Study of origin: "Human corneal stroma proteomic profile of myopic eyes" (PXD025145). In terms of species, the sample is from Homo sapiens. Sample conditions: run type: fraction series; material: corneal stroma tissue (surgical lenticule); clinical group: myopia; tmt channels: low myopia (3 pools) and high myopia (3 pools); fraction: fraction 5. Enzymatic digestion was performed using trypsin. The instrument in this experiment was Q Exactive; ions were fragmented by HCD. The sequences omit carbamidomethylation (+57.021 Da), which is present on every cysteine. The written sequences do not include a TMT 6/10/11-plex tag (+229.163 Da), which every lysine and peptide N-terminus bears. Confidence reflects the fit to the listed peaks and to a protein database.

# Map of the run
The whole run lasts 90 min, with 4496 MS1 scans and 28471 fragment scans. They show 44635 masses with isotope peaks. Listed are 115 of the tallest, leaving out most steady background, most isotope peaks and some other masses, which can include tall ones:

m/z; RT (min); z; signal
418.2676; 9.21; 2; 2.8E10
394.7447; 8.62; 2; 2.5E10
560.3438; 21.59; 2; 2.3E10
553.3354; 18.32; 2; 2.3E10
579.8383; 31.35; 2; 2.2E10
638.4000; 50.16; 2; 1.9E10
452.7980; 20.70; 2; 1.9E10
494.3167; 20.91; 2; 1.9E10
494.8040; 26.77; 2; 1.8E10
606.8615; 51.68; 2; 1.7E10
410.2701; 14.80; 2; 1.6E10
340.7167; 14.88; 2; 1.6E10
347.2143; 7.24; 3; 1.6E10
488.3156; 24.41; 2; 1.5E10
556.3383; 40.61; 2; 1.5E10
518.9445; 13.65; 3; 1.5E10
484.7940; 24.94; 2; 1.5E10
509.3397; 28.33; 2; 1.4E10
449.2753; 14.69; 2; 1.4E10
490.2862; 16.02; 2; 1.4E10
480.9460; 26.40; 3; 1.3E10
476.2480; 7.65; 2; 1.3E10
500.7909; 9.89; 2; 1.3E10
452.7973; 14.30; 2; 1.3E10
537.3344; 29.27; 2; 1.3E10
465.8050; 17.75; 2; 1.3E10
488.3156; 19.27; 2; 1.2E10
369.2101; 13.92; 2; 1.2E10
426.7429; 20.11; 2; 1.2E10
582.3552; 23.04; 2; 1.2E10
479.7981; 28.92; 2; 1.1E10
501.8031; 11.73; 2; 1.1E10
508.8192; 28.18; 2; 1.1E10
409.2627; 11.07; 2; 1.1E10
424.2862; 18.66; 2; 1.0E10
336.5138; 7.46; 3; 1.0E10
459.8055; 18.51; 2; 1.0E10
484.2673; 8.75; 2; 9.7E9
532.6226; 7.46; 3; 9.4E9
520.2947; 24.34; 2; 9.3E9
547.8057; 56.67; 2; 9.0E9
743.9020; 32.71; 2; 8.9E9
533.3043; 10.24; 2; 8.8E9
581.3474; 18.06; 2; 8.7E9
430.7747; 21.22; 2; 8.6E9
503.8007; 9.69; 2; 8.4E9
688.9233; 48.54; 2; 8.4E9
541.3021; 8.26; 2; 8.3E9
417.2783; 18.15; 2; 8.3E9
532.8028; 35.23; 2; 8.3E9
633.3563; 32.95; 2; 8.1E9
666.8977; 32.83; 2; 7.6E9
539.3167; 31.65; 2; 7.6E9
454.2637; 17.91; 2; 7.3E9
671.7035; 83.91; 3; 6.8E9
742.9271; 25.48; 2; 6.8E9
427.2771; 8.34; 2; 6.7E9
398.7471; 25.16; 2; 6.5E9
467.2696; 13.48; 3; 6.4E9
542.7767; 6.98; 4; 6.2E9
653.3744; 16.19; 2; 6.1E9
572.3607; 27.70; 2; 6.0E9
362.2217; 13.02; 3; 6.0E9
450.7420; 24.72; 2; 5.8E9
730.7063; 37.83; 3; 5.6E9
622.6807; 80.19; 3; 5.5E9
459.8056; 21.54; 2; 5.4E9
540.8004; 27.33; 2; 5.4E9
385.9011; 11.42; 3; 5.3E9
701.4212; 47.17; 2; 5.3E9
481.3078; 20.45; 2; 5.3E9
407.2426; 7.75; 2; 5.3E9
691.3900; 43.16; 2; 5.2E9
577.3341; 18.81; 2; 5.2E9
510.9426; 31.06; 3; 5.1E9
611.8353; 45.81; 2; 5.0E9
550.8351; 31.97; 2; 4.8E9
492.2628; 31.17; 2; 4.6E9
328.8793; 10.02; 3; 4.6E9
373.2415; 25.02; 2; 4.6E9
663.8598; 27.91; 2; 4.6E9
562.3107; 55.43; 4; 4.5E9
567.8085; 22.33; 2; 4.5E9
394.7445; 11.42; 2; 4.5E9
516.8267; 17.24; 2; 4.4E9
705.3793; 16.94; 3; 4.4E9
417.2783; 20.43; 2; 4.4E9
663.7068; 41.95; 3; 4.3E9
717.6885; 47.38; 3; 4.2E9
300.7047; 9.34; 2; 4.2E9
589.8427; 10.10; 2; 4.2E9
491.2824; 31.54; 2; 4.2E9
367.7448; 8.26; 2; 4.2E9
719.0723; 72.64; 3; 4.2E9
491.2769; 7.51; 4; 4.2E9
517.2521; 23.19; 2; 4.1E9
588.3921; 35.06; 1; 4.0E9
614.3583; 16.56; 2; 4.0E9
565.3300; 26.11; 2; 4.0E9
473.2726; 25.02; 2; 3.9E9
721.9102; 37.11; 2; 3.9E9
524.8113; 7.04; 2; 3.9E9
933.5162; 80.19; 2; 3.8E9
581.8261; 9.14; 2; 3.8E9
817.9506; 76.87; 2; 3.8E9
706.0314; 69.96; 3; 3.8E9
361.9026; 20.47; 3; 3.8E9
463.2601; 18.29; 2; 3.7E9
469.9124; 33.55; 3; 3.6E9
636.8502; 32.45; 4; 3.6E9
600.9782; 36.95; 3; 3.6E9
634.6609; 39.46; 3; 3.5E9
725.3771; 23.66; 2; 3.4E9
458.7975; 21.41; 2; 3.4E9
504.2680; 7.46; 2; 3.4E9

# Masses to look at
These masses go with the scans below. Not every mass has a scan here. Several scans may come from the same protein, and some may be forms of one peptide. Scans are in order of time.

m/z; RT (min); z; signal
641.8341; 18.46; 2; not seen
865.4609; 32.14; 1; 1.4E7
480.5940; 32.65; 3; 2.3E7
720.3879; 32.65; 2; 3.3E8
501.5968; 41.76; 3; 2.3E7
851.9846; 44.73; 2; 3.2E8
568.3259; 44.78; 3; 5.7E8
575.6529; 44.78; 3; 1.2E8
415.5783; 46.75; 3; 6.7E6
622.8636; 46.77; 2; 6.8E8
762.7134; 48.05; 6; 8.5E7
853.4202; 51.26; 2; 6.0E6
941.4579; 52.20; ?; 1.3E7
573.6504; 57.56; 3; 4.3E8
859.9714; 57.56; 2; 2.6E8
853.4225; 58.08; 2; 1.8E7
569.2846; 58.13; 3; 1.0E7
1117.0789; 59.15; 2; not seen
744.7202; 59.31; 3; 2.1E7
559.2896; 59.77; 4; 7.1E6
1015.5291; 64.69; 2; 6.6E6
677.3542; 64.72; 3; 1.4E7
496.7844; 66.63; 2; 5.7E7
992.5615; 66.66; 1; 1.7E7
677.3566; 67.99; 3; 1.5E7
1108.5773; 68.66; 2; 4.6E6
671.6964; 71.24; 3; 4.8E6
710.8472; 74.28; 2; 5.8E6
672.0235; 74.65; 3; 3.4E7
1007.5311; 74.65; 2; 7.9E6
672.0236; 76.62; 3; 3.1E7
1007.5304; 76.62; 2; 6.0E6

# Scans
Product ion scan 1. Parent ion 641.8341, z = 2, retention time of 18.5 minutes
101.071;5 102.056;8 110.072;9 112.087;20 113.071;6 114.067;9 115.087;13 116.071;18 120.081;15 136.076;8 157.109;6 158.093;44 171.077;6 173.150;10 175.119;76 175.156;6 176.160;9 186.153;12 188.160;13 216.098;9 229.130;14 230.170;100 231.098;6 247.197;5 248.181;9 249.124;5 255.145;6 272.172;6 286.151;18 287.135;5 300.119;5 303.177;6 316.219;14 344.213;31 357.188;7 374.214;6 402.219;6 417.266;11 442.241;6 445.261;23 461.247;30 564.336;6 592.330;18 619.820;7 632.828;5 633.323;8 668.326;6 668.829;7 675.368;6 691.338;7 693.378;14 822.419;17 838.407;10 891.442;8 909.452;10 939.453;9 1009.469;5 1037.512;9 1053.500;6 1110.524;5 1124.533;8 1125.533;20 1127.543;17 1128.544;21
Explained peaks:
102.056	Imm-E
112.087	Imm-R-NH3
120.081	Imm-F
157.109	y1-H2O
158.093	y1-NH3
175.119	y1
216.098	internal-SAG
229.130	y2-NH3
230.170	tag ion
231.098	internal-TE
249.124	internal-TF
286.151	y3-NH3
287.135	y6-NH3++
303.177	y3
316.219	a1
344.213	b1
357.188	y4-NH3
374.214	y4
417.266	a2
445.261	b2
461.247	y5
564.336	a3
592.330	b3
632.828	precursor-H2O++
633.323	precursor-NH3++
675.368	b4-H2O
691.338	y7
693.378	b4
822.419	b5
838.407	y8
891.442	b6-H2O
909.452	b6
939.453	y9
1037.512	b8
Peptide candidates:
1. NTFTESAGAR, probability 99%
Protein: Collagen alpha-1(XII) chain (COL12A1, Q99715)

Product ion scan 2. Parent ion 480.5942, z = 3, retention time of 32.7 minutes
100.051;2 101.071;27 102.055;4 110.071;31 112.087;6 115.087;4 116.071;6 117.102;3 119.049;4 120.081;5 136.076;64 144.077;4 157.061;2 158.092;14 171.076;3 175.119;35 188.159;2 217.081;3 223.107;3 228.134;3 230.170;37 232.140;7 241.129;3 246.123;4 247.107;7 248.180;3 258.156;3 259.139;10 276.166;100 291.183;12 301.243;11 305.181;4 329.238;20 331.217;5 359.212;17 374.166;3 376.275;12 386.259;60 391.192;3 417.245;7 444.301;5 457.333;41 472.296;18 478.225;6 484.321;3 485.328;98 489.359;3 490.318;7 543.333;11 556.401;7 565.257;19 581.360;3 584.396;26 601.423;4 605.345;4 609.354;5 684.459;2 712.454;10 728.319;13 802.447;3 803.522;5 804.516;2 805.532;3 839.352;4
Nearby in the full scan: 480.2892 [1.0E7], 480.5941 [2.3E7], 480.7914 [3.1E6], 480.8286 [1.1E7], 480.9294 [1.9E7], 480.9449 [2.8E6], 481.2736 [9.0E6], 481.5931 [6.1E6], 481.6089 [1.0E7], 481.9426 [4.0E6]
Explained peaks:
101.071	Imm-Q
112.087	Imm-R-NH3
136.076	Imm-Y
158.092	y1-NH3
175.119	y1
217.081	internal-DT
228.134	internal-VQ
230.170	tag ion
258.156	y2-H2O
259.139	y2-NH3
276.166	y2
301.243	a1
329.238	b1
374.166	y3-NH3
386.259	b2
391.192	y3
457.333	a3
478.225	y4
485.328	b3
556.401	a4
565.257	y5
584.396	b4
684.459	a5
712.454	b5
728.319	y6
839.352	y7-NH3
Peptide candidates:
1. VGVVQYSSDTR, probability 99%
Protein: Collagen alpha-1(XII) chain (COL12A1, Q99715)

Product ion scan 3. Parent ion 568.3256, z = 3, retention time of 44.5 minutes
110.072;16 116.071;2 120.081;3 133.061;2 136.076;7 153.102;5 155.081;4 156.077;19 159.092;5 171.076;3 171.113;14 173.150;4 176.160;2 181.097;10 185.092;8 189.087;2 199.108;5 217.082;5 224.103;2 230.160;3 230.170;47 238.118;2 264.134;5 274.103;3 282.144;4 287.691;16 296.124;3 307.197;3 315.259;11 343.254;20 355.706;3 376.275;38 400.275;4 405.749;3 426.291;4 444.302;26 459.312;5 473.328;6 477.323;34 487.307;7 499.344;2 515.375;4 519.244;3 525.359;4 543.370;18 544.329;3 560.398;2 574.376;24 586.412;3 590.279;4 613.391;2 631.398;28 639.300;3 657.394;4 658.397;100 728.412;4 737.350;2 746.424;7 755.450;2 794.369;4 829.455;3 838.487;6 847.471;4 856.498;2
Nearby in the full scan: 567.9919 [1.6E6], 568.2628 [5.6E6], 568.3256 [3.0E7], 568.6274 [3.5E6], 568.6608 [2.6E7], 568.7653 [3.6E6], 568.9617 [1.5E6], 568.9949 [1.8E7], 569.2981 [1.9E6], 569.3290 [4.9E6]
Explained peaks:
155.081	internal-GP
171.113	internal-PT-CO
181.097	internal-PT-H2O
189.087	internal-TD-CO
199.108	internal-PT
217.082	internal-TD
230.160	y2-H2O++
230.170	tag ion
274.103	internal-TDG
287.691	y3++
307.197	y4-H2O++
315.259	a1
343.254	b1
376.275	y1
426.291	b2-H2O
444.302	b2
459.312	y2-H2O
477.323	y2
515.375	a3
525.359	b3-H2O
543.370	b3
574.376	y3
613.391	y4-H2O
631.398	y4
658.397	b4
728.412	y5-H2O
746.424	y5
755.450	b5
829.455	y6-H2O
838.487	b6-H2O
847.471	y6
856.498	b6
Peptide candidates:
1. ITVDPTTDGPTK, probability 99%
Protein: Collagen alpha-1(XII) chain (COL12A1, Q99715)

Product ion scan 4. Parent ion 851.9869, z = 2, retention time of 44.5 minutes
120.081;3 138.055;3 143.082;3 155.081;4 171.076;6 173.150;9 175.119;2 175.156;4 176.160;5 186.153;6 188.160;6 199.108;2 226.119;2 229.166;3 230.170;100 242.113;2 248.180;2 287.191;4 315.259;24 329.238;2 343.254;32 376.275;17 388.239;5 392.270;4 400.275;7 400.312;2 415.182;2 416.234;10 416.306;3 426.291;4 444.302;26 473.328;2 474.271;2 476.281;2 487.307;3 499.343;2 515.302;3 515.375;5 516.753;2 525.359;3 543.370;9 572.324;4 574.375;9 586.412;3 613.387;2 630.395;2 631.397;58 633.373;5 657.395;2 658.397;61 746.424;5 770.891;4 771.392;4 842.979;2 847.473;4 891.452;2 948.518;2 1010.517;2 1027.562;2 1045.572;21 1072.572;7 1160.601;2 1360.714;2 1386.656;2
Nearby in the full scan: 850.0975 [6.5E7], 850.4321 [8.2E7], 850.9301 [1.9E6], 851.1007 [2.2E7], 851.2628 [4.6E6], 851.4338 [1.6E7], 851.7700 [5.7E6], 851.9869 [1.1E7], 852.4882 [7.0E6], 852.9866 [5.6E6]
Same neutral mass as scan 3, in a different charge state and at about the same time. The peaks in common include that scan's b2, b3, b4, y1, y3, y4, y5 and y6.
Explained peaks:
155.081	internal-GP
199.108	internal-PT
230.170	tag ion
315.259	a1
343.254	b1
376.275	y1
415.182	internal-DPTT
416.306	a2
426.291	b2-H2O
444.302	b2
515.375	a3
525.359	b3-H2O
543.370	b3
574.375	y3
613.387	y4-H2O
631.397	y4
658.397	b4
746.424	y5
842.979	precursor-H2O++
847.473	y6
948.518	y7
1027.562	y8-H2O
1045.572	y8
1072.572	b8
1160.601	y9
1360.714	y11
Peptide candidates:
1. ITVDPTTDGPTK, probability 99%
Protein: Collagen alpha-1(XII) chain (COL12A1, Q99715)

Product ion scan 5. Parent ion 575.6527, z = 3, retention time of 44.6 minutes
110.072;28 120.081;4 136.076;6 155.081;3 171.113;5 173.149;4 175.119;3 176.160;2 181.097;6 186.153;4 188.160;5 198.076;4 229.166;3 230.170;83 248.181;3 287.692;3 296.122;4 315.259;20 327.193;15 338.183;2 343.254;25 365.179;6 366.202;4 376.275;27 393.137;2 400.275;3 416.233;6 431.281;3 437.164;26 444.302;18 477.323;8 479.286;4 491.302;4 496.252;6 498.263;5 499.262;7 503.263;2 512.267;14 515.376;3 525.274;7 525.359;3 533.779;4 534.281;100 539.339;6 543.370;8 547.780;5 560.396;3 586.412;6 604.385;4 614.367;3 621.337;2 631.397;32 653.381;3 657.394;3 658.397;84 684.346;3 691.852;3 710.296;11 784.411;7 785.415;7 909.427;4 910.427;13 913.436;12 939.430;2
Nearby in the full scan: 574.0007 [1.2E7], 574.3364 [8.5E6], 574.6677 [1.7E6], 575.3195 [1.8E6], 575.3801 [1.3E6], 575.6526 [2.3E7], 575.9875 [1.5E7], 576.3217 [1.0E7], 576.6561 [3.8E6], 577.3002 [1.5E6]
Relative to scan 4, this peptide measures about 21.98 Da heavier. Recurring here: scan 4's b1, b2, b3, b4, y1 and y4.
Explained peaks:
155.081	internal-GP
230.170	tag ion
287.692	y3++
315.259	a1
343.254	b1
376.275	y1
393.137	internal-TD(+21.98)GP
437.164	internal-PTTD(+21.98)
444.302	b2
477.323	y2
515.376	a3
525.274	y8-H2O++
525.359	b3-H2O
534.281	y8++
543.370	b3
614.367	y4-NH3
631.397	y4
658.397	b4
691.852	y11++
Peptide candidates:
1. ITVDPTTDGPTK + a sodium ion in place of a proton (+21.982 Da) (site open), probability 90%
Protein: Collagen alpha-1(XII) chain (COL12A1, Q99715)

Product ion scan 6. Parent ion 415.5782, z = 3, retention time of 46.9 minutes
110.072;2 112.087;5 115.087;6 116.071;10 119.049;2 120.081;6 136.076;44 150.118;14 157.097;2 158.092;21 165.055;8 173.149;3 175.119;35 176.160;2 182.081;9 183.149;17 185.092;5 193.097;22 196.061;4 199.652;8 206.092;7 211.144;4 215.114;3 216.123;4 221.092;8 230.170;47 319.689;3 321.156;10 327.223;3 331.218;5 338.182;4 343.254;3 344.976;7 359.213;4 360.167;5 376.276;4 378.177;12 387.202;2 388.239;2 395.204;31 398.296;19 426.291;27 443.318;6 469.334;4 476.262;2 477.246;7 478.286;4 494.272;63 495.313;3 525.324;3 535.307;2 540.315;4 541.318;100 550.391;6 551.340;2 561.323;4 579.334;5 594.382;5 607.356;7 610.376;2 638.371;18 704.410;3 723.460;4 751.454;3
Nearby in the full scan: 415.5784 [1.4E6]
Explained peaks:
112.087	Imm-R-NH3
136.076	Imm-Y
157.097	internal-VG
158.092	y1-NH3
175.119	y1
183.149	internal-PI-CO
193.097	internal-GY-CO
211.144	internal-PI
221.092	internal-GY
230.170	tag ion
321.156	y2-NH3
327.223	b1
338.182	y2
378.177	y3-NH3
395.204	y3
398.296	a2
426.291	b2
476.262	y4-H2O
477.246	y4-NH3
494.272	y4
541.318	b3
607.356	y5
610.376	a4
638.371	b4
704.410	y6
723.460	a5
751.454	b5
Peptide candidates:
1. PVDPIVGYR, probability 99%
Protein: Collagen alpha-1(XII) chain (COL12A1, Q99715)

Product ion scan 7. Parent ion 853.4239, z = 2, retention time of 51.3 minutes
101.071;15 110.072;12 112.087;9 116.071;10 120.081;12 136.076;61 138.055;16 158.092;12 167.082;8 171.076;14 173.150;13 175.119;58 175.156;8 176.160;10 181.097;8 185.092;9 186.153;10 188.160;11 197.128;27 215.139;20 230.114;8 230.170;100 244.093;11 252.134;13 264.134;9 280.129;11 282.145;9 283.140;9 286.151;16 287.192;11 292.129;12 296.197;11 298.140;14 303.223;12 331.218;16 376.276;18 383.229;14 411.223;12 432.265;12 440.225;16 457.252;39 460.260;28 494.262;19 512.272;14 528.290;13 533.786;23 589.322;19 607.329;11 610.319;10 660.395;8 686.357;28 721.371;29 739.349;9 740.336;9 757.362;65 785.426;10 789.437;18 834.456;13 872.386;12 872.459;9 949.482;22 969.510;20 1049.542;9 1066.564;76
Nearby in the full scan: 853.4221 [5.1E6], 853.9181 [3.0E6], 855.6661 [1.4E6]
Explained peaks:
101.071	Imm-Q
112.087	Imm-R-NH3
120.081	Imm-F
136.076	Imm-Y
158.092	y1-NH3
175.119	y1
230.170	tag ion
286.151	y2-NH3
303.223	a1
331.218	b1
432.265	a2
460.260	b2
589.322	b3-H2O
607.329	b3
721.371	b4
740.336	y5-NH3
757.362	y5
834.456	b5
872.386	y6
949.482	b6
Peptide candidates:
1. TEFNLN(+0.98)QYYQR, probability 99%
Protein: Collagen alpha-1(XII) chain (COL12A1, Q99715)

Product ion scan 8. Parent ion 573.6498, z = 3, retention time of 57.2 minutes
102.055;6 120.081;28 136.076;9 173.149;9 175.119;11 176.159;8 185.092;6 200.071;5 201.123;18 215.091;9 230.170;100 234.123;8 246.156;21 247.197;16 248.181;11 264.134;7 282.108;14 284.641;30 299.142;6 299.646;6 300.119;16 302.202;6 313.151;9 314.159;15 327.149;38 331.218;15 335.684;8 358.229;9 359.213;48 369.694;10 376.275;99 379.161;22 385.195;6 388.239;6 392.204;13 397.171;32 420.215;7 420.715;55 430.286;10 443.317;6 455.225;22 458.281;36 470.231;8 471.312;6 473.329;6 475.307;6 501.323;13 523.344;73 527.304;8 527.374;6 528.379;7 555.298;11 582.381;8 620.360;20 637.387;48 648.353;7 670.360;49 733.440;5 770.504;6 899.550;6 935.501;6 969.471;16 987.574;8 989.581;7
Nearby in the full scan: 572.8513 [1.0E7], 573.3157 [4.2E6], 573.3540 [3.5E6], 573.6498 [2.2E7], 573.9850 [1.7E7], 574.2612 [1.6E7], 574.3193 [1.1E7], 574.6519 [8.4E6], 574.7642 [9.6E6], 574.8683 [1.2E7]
Explained peaks:
102.055	Imm-E
120.081	Imm-F
185.092	internal-PS
230.170	tag ion
282.108	internal-PSD-H2O
300.119	internal-PSD
331.218	a1
359.213	b1
376.275	y1
397.171	internal-DPPS
430.286	a2
458.281	b2
523.344	y2
555.298	b3-H2O
620.360	y3-NH3
637.387	y3
670.360	b4
733.440	y4-NH3
935.501	y6-NH3
969.471	b7
Peptide candidates:
1. EVDPPSDLNFK, probability 99%
Protein: Collagen alpha-1(XII) chain (COL12A1, Q99715)

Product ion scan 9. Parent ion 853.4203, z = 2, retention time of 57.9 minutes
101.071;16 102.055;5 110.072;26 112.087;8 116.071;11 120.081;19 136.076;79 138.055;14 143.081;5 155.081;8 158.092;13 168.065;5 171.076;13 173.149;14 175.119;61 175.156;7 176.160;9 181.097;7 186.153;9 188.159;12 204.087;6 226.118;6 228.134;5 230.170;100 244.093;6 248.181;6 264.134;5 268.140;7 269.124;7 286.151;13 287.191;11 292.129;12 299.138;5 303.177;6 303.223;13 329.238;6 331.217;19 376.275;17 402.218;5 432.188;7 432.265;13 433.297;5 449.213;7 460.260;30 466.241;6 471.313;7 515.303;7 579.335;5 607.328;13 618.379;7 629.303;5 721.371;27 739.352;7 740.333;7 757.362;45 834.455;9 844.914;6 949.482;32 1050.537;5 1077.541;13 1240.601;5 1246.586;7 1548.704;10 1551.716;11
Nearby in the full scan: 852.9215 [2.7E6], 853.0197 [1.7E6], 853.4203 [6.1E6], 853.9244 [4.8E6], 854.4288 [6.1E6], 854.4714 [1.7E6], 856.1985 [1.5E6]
Same precursor as scan 7, but 7 min later. Shared peaks include scan 7's b1, b2, b3, b4, b5, b6, y1 and y5.
Explained peaks:
101.071	Imm-Q
102.055	Imm-E
112.087	Imm-R-NH3
120.081	Imm-F
136.076	Imm-Y
158.092	y1-NH3
175.119	y1
228.134	internal-NL
230.170	tag ion
244.093	internal-N(+0.98)Q
264.134	internal-QY-CO
286.151	y2-NH3
292.129	internal-QY
303.177	y2
303.223	a1
331.217	b1
432.265	a2
449.213	y3-NH3
460.260	b2
466.241	y3
579.335	a3
607.328	b3
629.303	y4
721.371	b4
740.333	y5-NH3
757.362	y5
834.455	b5
844.914	precursor-NH3++
949.482	b6
1077.541	b7
1240.601	b8
1246.586	y9
Peptide candidates:
1. TEFNLN(+0.98)QYYQR, probability 99%
Protein: Collagen alpha-1(XII) chain (COL12A1, Q99715)

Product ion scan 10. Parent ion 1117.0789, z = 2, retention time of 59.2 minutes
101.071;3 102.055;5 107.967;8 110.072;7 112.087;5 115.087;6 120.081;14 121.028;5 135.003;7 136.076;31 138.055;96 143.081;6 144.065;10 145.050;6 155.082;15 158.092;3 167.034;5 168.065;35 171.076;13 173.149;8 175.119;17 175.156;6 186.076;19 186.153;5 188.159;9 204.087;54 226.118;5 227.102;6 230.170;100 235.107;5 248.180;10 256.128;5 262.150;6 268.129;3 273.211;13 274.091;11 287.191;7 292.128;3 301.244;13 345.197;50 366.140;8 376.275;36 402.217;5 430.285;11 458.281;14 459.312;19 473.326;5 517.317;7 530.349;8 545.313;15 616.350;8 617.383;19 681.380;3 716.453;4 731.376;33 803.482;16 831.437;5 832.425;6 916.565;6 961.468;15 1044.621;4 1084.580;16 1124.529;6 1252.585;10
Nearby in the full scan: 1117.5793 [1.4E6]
Explained peaks:
101.071	Imm-Q
102.055	Imm-E
136.076	Imm-Y
230.170	tag ion
345.197	b1
376.275	y1
430.285	a2
458.281	b2
459.312	y2-CH4SO
517.317	a3
530.349	y3-CH4SO
545.313	b3
616.350	b4
617.383	y4-CH4SO
681.380	y4
716.453	y5-CH4SO
731.376	b5
803.482	y6-CH4SO
832.425	b6
916.565	y7-CH4SO
961.468	b7
1044.621	y8-CH4SO
1084.580	precursor-CH4SO++
1124.529	b8
1252.585	b9
Peptide candidates:
1. DLSADTEYQISVSAM(+15.99)K picked at isotope +1, probability 99%
Protein: Collagen alpha-1(XII) chain (COL12A1, Q99715)

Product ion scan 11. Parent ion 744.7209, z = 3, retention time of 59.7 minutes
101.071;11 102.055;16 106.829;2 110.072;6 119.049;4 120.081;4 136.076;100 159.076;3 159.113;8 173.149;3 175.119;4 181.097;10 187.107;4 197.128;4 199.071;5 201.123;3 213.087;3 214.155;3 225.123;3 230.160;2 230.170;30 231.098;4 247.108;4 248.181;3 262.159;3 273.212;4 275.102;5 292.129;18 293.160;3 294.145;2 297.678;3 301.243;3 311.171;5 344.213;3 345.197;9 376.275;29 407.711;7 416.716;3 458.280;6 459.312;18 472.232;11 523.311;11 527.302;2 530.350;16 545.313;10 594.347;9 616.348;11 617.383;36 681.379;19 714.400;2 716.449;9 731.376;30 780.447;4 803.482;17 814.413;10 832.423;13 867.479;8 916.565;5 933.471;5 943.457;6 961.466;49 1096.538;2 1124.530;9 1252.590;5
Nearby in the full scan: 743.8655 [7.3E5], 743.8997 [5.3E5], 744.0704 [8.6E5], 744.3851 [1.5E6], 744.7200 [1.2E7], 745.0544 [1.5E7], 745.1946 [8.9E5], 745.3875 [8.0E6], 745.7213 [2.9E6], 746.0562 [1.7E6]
Explained peaks:
101.071	Imm-Q
102.055	Imm-E
136.076	Imm-Y
159.076	internal-SA
159.113	internal-SV-CO
187.107	internal-SV
201.123	internal-LS
213.087	internal-TE-H2O
230.160	y2-CH4SO++
230.170	tag ion
231.098	internal-TE
262.159	y2++
292.129	internal-YQ
297.678	y3++
345.197	b1
376.275	y1
458.280	b2
459.312	y2-CH4SO
523.311	y2
527.302	b3-H2O
530.350	y3-CH4SO
545.313	b3
594.347	y3
616.348	b4
617.383	y4-CH4SO
681.379	y4
716.449	y5-CH4SO
731.376	b5
780.447	y5
803.482	y6-CH4SO
814.413	b6-H2O
832.423	b6
867.479	y6
916.565	y7-CH4SO
933.471	a7
943.457	b7-H2O
961.466	b7
1096.538	a8
1124.530	b8
1252.590	b9
Peptide candidates:
1. DLSADTEYQISVSAM(+15.99)K, probability 99%
Protein: Collagen alpha-1(XII) chain (COL12A1, Q99715)

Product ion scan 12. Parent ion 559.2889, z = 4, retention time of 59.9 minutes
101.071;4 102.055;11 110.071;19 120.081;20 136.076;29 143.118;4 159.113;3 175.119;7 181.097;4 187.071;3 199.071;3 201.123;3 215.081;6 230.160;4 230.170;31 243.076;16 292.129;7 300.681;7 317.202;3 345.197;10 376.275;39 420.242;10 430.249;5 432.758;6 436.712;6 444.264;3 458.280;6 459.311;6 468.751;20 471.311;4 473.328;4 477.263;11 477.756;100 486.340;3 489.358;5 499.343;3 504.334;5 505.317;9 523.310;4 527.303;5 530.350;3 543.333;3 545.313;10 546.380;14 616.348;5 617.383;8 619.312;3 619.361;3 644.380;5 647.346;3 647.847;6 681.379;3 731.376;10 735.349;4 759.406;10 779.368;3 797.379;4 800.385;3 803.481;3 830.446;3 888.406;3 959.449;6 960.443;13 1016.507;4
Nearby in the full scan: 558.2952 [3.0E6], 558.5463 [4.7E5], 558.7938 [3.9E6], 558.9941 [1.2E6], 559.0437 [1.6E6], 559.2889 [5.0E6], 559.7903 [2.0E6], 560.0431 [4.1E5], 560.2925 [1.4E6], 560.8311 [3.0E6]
Explained peaks:
102.055	Imm-E
136.076	Imm-Y
230.170	tag ion
317.202	a1
345.197	b1
376.275	y1
458.280	b2
459.311	y2-CH4SO
523.310	y2
527.303	b3-H2O
530.350	y3-CH4SO
545.313	b3
616.348	b4
617.383	y4-CH4SO
681.379	y4
731.376	b5
800.385	y12-H2O++
803.481	y6-CH4SO
Peptide candidates:
1. DLSADTEYQ(+0.98)ISVSAM(+15.99)K picked at isotope +1, probability 85%
2. DLSADTEYQISVSAM(+15.99)K picked at isotope +2, probability 5%
Protein: Collagen alpha-1(XII) chain (COL12A1, Q99715)

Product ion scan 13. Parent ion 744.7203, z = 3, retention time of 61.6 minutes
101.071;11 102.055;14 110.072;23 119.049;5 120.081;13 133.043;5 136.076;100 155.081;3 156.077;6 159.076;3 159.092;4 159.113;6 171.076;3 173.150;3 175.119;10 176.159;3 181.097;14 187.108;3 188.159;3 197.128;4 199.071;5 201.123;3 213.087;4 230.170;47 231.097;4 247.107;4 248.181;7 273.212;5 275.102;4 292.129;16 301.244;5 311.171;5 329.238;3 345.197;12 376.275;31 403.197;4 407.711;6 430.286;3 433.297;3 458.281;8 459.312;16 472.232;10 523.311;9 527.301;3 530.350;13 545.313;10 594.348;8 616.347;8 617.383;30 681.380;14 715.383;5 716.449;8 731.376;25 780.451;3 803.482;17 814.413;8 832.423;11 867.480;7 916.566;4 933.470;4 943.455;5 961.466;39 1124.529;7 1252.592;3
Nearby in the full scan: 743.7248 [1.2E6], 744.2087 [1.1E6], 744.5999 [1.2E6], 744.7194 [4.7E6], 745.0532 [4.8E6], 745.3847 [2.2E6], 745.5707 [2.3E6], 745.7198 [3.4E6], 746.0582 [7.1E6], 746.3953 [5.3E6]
Same precursor as scan 11, but 2 min later. Recurring here: that scan's b8, b9, y1, y2, y3, y4, y5 and y6.
Explained peaks:
101.071	Imm-Q
102.055	Imm-E
136.076	Imm-Y
159.076	internal-SA
159.113	internal-SV-CO
187.108	internal-SV
201.123	internal-LS
213.087	internal-TE-H2O
230.170	tag ion
231.097	internal-TE
292.129	internal-YQ
345.197	b1
376.275	y1
430.286	a2
458.281	b2
459.312	y2-CH4SO
523.311	y2
527.301	b3-H2O
530.350	y3-CH4SO
545.313	b3
594.348	y3
616.347	b4
617.383	y4-CH4SO
681.380	y4
716.449	y5-CH4SO
731.376	b5
780.451	y5
803.482	y6-CH4SO
814.413	b6-H2O
832.423	b6
867.480	y6
916.566	y7-CH4SO
933.470	a7
943.455	b7-H2O
961.466	b7
1124.529	b8
1252.592	b9
Peptide candidates:
1. DLSADTEYQISVSAM(+15.99)K, probability 99%
Protein: Collagen alpha-1(XII) chain (COL12A1, Q99715)

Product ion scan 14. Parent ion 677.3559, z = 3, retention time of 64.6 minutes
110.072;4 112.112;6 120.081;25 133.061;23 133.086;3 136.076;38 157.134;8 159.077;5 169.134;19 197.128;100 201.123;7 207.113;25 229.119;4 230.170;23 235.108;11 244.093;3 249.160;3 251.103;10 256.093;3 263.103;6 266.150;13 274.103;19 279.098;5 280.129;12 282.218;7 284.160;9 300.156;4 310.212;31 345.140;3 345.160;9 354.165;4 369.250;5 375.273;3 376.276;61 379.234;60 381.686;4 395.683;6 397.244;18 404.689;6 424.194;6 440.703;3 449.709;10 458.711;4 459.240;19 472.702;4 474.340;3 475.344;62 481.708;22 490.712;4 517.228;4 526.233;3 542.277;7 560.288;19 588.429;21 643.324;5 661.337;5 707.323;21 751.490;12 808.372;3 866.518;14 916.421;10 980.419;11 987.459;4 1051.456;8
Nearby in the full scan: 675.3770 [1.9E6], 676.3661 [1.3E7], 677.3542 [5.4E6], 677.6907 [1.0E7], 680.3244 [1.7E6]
Explained peaks:
136.076	Imm-Y
230.170	tag ion
244.093	internal-GDA
256.093	internal-GN(+0.98)T-H2O
274.103	internal-GN(+0.98)T
300.156	internal-DAI
345.140	internal-TGDA
376.276	y1
459.240	b3
475.344	y2
542.277	b4-H2O
560.288	b4
588.429	y3
643.324	b5-CH4SO
707.323	b5
751.490	y4
808.372	b6
866.518	y5
916.421	b8-CH4SO
980.419	b8
987.459	b9-CH4SO
1051.456	b9
Peptide candidates:
1. GGN(+0.98)TM(+15.99)TGDAIDYLVK, probability 95%
Protein: Collagen alpha-1(XII) chain (COL12A1, Q99715)

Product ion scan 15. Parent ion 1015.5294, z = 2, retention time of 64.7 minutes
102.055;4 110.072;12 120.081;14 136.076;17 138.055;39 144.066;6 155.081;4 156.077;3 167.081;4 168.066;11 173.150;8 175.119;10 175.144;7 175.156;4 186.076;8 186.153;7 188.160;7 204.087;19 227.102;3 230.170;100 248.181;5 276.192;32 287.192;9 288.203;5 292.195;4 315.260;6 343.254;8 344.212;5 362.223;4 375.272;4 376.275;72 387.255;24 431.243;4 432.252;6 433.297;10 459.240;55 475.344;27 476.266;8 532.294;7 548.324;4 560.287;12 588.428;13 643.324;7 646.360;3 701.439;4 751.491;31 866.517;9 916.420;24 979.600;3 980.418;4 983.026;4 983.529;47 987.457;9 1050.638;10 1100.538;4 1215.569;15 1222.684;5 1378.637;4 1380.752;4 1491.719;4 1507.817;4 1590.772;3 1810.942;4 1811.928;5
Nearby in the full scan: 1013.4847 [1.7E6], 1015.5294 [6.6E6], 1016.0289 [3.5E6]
The same neutral mass as scan 14, in a different charge state and at about the same time. Shared peaks include that scan's b3, b4, b8, y1, y2, y3, y4 and y5.
Explained peaks:
136.076	Imm-Y
230.170	tag ion
287.192	b1
344.212	b2
376.275	y1
431.243	a3
459.240	b3
475.344	y2
532.294	a4
560.287	b4
588.428	y3
643.324	b5-CH4SO
751.491	y4
866.517	y5
916.420	b8-CH4SO
979.600	y6
980.418	b8
983.529	precursor-CH4SO++
987.457	b9-CH4SO
1050.638	y7
1100.538	b10-CH4SO
1215.569	b11-CH4SO
1222.684	y9
1378.637	b12-CH4SO
1491.719	b13-CH4SO
1507.817	y12-CH4SO
Peptide candidates:
1. GGN(+0.98)TM(+15.99)TGDAIDYLVK, probability 98%
Protein: Collagen alpha-1(XII) chain (COL12A1, Q99715)

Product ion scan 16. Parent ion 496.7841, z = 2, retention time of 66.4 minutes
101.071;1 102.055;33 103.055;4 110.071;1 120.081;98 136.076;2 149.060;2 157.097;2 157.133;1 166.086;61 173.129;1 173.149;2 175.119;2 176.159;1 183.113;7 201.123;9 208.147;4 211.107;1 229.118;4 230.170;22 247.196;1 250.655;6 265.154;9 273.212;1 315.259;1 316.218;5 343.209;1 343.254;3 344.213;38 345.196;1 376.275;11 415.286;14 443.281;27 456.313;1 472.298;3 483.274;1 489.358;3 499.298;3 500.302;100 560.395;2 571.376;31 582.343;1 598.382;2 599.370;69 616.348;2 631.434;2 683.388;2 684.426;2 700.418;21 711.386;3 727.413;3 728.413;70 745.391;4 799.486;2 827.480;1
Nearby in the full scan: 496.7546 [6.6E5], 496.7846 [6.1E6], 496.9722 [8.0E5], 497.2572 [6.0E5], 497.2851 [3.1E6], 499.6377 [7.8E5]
Explained peaks:
102.055	Imm-E
120.081	Imm-F
157.097	internal-VG
166.086	y1
201.123	internal-VE-CO
211.107	internal-VE-H2O
229.118	internal-VE
230.170	tag ion
265.154	y2
316.218	a1
344.213	b1
415.286	a2
443.281	b2
483.274	b3-NH3
500.302	b3
571.376	a4
582.343	b4-NH3
599.370	b4
700.418	a5
711.386	b5-NH3
728.413	b5
799.486	a6
827.480	b6
Peptide candidates:
1. NVGVEVF, probability 99%
Protein: Collagen alpha-1(XII) chain (COL12A1, Q99715)

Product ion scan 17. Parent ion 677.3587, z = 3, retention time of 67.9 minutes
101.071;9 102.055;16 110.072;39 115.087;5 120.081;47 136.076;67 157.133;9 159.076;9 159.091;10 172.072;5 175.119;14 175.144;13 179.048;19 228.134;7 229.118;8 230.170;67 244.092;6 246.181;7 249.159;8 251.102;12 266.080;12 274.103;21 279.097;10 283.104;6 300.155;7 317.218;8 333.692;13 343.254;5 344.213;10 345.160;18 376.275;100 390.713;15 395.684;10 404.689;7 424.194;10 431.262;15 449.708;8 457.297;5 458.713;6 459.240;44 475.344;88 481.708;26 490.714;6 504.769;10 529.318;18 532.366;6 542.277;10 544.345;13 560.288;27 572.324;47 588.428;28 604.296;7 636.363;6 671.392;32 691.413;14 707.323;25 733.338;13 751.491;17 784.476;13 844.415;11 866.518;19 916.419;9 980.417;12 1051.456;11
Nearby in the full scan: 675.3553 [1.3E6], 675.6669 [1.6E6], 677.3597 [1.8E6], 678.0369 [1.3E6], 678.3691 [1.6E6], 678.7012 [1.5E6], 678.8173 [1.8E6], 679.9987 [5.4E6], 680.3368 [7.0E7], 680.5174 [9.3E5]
The same precursor as scan 14, but 3 min later. The peaks in common include that scan's b5, b8, b9, y1, y2, y3, y4 and y5.
Explained peaks:
136.076	Imm-Y
230.170	tag ion
244.092	internal-GDA
274.103	internal-GN(+0.98)T
300.155	internal-DAI
344.213	b2
376.275	y1
459.240	b3
475.344	y2
542.277	b4-H2O
560.288	b4
588.428	y3
707.323	b5
751.491	y4
866.518	y5
916.419	b8-CH4SO
980.417	b8
1051.456	b9
Peptide candidates:
1. GGN(+0.98)TM(+15.99)TGDAIDYLVK, probability 90%
Protein: Collagen alpha-1(XII) chain (COL12A1, Q99715)

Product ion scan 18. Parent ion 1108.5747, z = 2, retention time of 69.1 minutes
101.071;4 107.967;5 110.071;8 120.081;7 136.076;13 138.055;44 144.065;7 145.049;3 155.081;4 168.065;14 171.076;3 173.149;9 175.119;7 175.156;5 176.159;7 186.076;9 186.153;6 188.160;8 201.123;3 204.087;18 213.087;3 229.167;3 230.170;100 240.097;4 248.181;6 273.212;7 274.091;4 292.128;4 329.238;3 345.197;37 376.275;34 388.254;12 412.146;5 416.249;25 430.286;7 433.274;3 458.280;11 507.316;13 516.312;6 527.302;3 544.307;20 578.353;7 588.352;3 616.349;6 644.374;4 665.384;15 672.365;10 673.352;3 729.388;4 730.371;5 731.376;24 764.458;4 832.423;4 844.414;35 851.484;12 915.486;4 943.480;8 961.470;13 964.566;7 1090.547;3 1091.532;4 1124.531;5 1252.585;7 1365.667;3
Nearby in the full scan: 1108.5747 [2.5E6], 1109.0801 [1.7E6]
Against scan 13, this peptide measures about 16.00 Da lighter. The peaks in common include scan 13's b2, b4, b5, b6, b7, b8, b9 and y1. Moved by the same mass: scan 13's y2 to 507.316, y3 to 578.353, y4 to 665.384, y5 to 764.458, y6 to 851.484.
Explained peaks:
101.071	Imm-Q
136.076	Imm-Y
230.170	tag ion
345.197	b1
376.275	y1
430.286	a2
458.280	b2
507.316	y2
527.302	b3-H2O
578.353	y3
588.352	a4
616.349	b4
665.384	y4
731.376	b5
764.458	y5
832.423	b6
851.484	y6
961.470	b7
964.566	y7
1124.531	b8
1252.585	b9
1365.667	b10
Peptide candidates:
1. DLSADTEYQISVSAMK, probability 99%
Protein: Collagen alpha-1(XII) chain (COL12A1, Q99715)

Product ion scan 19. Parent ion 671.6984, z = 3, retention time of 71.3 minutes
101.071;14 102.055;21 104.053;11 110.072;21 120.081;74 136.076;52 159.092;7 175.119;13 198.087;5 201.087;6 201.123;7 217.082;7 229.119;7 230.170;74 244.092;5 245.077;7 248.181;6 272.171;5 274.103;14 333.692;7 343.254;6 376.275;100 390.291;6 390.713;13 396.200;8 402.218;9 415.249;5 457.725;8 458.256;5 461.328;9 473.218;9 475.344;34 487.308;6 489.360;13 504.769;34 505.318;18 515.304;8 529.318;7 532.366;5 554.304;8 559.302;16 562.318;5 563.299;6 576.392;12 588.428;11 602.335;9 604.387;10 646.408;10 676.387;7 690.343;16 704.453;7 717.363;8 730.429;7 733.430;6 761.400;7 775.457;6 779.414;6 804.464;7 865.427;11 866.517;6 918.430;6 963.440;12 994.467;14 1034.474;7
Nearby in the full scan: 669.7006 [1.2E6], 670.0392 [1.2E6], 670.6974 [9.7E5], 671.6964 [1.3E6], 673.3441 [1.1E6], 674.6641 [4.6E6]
Relative to scan 15, this peptide measures about 16.97 Da lighter. The peaks in common include that scan's y1, y2, y3 and y5. Shifted by that mass: that scan's b8 to 963.440.
Explained peaks:
104.053	Imm-M
136.076	Imm-Y
230.170	tag ion
244.092	internal-GDA
274.103	internal-TGD
376.275	y1
458.256	b3
475.344	y2
559.302	b4
588.428	y3
690.343	b5
866.517	y5
963.440	b8
1034.474	b9
Peptide candidates:
1. GGNTMTGDAIDYLVK, probability 99%
Protein: Collagen alpha-1(XII) chain (COL12A1, Q99715)

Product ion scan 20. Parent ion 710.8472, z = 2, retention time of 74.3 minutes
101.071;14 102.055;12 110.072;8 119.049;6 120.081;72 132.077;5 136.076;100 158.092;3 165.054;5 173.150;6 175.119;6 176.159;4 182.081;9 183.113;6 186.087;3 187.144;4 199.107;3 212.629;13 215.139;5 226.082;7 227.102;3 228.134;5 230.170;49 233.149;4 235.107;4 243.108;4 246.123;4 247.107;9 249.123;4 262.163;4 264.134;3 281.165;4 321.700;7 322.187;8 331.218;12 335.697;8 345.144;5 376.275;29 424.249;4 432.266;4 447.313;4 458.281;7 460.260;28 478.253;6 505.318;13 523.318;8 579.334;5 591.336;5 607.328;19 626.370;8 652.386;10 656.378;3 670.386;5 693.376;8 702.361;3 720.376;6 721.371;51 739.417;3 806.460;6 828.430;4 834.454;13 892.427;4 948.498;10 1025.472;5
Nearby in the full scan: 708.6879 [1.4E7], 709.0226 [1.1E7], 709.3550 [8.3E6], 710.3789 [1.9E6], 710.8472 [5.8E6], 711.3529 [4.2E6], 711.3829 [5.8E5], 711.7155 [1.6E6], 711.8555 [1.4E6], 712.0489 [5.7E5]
Relative to scan 9, the neutral mass is about 285.15 Da lighter. Recurring here: that scan's b1, b2, b3, b4 and b5.
Explained peaks:
101.071	Imm-Q
102.055	Imm-E
120.081	Imm-F
136.076	Imm-Y
182.081	y1
228.134	internal-NL
230.170	tag ion
243.108	internal-NQ
331.218	b1
345.144	y2
432.266	a2
460.260	b2
579.334	a3
607.328	b3
693.376	a4
721.371	b4
806.460	a5
834.454	b5
948.498	b6
Peptide candidates:
1. TEFNLNQYY, probability 99%
Protein: Collagen alpha-1(XII) chain (COL12A1, Q99715)

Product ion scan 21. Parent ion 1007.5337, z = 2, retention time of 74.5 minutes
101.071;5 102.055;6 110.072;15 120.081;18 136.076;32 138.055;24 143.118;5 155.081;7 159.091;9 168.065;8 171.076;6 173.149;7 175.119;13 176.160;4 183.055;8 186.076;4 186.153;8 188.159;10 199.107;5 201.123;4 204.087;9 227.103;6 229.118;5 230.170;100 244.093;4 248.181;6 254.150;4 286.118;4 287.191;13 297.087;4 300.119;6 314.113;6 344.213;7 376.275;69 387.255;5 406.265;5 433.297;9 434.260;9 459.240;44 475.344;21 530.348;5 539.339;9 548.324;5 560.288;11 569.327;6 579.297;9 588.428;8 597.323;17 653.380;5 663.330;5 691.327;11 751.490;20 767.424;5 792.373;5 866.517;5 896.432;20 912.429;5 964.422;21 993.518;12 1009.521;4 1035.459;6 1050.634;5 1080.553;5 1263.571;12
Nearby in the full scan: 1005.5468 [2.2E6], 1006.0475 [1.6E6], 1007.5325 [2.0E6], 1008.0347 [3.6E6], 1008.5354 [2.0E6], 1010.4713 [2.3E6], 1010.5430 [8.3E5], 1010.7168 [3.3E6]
Compared with scan 19, this peptide measures about 0.98 Da heavier. Shared peaks include that scan's y1, y2, y3 and y5. Moved by the same mass: that scan's b3 to 459.240, b4 to 560.288, b5 to 691.327, b8 to 964.422, b9 to 1035.459.
Explained peaks:
136.076	Imm-Y
230.170	tag ion
244.093	internal-GDA
287.191	b1
344.213	b2
376.275	y1
459.240	b3
475.344	y2
560.288	b4
588.428	y3
663.330	a5
691.327	b5
751.490	y4
792.373	b6
866.517	y5
964.422	b8
1035.459	b9
1050.634	y7
1263.571	b11
Peptide candidates:
1. GGN(+0.98)TMTGDAIDYLVK, probability 99%
Protein: Collagen alpha-1(XII) chain (COL12A1, Q99715)

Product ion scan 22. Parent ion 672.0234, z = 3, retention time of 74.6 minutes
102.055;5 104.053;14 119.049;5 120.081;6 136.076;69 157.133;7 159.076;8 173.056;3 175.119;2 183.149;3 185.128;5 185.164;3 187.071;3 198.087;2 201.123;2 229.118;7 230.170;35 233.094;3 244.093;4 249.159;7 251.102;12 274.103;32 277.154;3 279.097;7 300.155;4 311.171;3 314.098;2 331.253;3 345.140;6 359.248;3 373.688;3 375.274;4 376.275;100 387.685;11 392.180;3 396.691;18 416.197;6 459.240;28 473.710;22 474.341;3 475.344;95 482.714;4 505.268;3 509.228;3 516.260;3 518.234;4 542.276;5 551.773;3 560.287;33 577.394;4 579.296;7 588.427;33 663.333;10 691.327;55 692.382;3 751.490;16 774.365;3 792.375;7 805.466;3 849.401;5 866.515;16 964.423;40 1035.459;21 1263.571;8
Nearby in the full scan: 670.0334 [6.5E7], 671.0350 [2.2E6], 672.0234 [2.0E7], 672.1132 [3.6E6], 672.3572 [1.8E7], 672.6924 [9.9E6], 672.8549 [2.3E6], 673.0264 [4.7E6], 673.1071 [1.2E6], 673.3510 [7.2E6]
Same neutral mass as scan 21, in a different charge state and at about the same time. Recurring here: that scan's b8, b9, b11, y1, y2, y3, y4 and y5.
Explained peaks:
104.053	Imm-M
136.076	Imm-Y
157.133	internal-AI-CO
159.076	internal-TG
173.056	internal-GN(+0.98)
185.128	internal-AI
187.071	internal-DA
201.123	internal-ID-CO
229.118	internal-ID
230.170	tag ion
233.094	internal-TM
244.093	internal-GDA
249.159	internal-YL-CO
251.102	internal-DY-CO
274.103	internal-GN(+0.98)T
277.154	internal-YL
279.097	internal-DY
300.155	internal-DAI
345.140	internal-TGDA
359.248	y1-NH3
376.275	y1
392.180	internal-IDY
459.240	b3
475.344	y2
505.268	internal-IDYL
542.276	b4-H2O
560.287	b4
588.427	y3
663.333	a5
691.327	b5
751.490	y4
774.365	b6-H2O
792.375	b6
849.401	b7
866.515	y5
964.423	b8
1035.459	b9
1263.571	b11
Peptide candidates:
1. GGN(+0.98)TMTGDAIDYLVK, probability 95%
Protein: Collagen alpha-1(XII) chain (COL12A1, Q99715)

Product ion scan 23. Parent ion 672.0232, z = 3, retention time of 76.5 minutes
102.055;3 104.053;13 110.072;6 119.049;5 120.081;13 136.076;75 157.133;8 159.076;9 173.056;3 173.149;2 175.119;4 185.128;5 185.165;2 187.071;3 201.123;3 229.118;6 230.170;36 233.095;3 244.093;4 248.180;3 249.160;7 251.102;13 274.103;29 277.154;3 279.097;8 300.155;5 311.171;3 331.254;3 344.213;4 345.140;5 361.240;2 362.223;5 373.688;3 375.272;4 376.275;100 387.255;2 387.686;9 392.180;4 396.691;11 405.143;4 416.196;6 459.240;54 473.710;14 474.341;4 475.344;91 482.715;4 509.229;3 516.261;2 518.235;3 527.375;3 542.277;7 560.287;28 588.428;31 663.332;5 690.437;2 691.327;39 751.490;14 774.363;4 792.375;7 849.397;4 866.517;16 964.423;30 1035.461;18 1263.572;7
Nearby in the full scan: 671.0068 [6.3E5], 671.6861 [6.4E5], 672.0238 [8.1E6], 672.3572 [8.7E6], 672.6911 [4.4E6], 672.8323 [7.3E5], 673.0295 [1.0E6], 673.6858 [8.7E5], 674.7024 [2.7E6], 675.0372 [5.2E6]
Same precursor as scan 22, but 2 min later. The peaks in common include that scan's b8, b9, b11, y1, y2, y3, y4 and y5.
Explained peaks:
104.053	Imm-M
136.076	Imm-Y
157.133	internal-AI-CO
159.076	internal-TG
173.056	internal-GN(+0.98)
185.128	internal-AI
187.071	internal-DA
201.123	internal-ID-CO
229.118	internal-ID
230.170	tag ion
233.095	internal-TM
244.093	internal-GDA
249.160	internal-YL-CO
251.102	internal-DY-CO
274.103	internal-GN(+0.98)T
277.154	internal-YL
279.097	internal-DY
300.155	internal-DAI
344.213	b2
345.140	internal-TGDA
376.275	y1
392.180	internal-IDY
405.143	internal-GN(+0.98)TM
459.240	b3
475.344	y2
542.277	b4-H2O
560.287	b4
588.428	y3
663.332	a5
691.327	b5
751.490	y4
774.363	b6-H2O
792.375	b6
849.397	b7
866.517	y5
964.423	b8
1035.461	b9
1263.572	b11
Peptide candidates:
1. GGN(+0.98)TMTGDAIDYLVK, probability 99%
Protein: Collagen alpha-1(XII) chain (COL12A1, Q99715)

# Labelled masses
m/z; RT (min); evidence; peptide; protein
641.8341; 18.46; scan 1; NTFTESAGAR; COL12A1
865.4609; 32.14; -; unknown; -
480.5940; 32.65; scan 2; VGVVQYSSDTR; COL12A1
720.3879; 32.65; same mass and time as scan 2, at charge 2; VGVVQYSSDTR; COL12A1
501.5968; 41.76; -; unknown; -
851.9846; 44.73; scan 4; ITVDPTTDGPTK; COL12A1
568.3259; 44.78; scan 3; ITVDPTTDGPTK; COL12A1
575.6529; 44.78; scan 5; ITVDPTTDGPTK with a sodium ion in place of a proton (+21.982 Da) (unlocalised); COL12A1
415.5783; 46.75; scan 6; PVDPIVGYR; COL12A1
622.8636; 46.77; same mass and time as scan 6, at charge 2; PVDPIVGYR; COL12A1
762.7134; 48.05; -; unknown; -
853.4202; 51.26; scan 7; TEFNLN(+0.98)QYYQR; COL12A1
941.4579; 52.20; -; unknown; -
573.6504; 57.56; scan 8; EVDPPSDLNFK; COL12A1
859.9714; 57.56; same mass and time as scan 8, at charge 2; EVDPPSDLNFK; COL12A1
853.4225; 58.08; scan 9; TEFNLN(+0.98)QYYQR; COL12A1
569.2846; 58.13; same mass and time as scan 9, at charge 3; TEFNLN(+0.98)QYYQR; COL12A1
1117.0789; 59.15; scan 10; DLSADTEYQISVSAM(+15.99)K picked at isotope +1; COL12A1
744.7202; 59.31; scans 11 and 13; DLSADTEYQISVSAM(+15.99)K; COL12A1
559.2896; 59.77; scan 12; DLSADTEYQ(+0.98)ISVSAM(+15.99)K picked at isotope +1; COL12A1
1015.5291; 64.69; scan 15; GGN(+0.98)TM(+15.99)TGDAIDYLVK; COL12A1
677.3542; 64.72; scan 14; GGN(+0.98)TM(+15.99)TGDAIDYLVK; COL12A1
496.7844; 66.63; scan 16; NVGVEVF; COL12A1
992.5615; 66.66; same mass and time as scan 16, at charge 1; NVGVEVF; COL12A1
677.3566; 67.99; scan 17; GGN(+0.98)TM(+15.99)TGDAIDYLVK; COL12A1
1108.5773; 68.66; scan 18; DLSADTEYQISVSAMK; COL12A1
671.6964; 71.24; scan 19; GGNTMTGDAIDYLVK; COL12A1
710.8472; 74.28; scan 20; TEFNLNQYY; COL12A1
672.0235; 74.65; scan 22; GGN(+0.98)TMTGDAIDYLVK; COL12A1
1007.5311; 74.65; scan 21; GGN(+0.98)TMTGDAIDYLVK; COL12A1
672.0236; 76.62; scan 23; GGN(+0.98)TMTGDAIDYLVK; COL12A1
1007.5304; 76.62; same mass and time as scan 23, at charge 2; GGN(+0.98)TMTGDAIDYLVK; COL12A1

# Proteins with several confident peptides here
- Scans 1, 2, 3, 4, 5, 6, 7, 8, 9, 10, 11, 12, 13, 14, 15, 16, 17, 18, 19, 20, 21, 22 and 23: 10 peptides of Collagen alpha-1(XII) chain (COL12A1, Q99715). These scans cover residues 24-34, 48-68, 179-200, 214-238, 266-272 and 393-408 of its 3063 residues.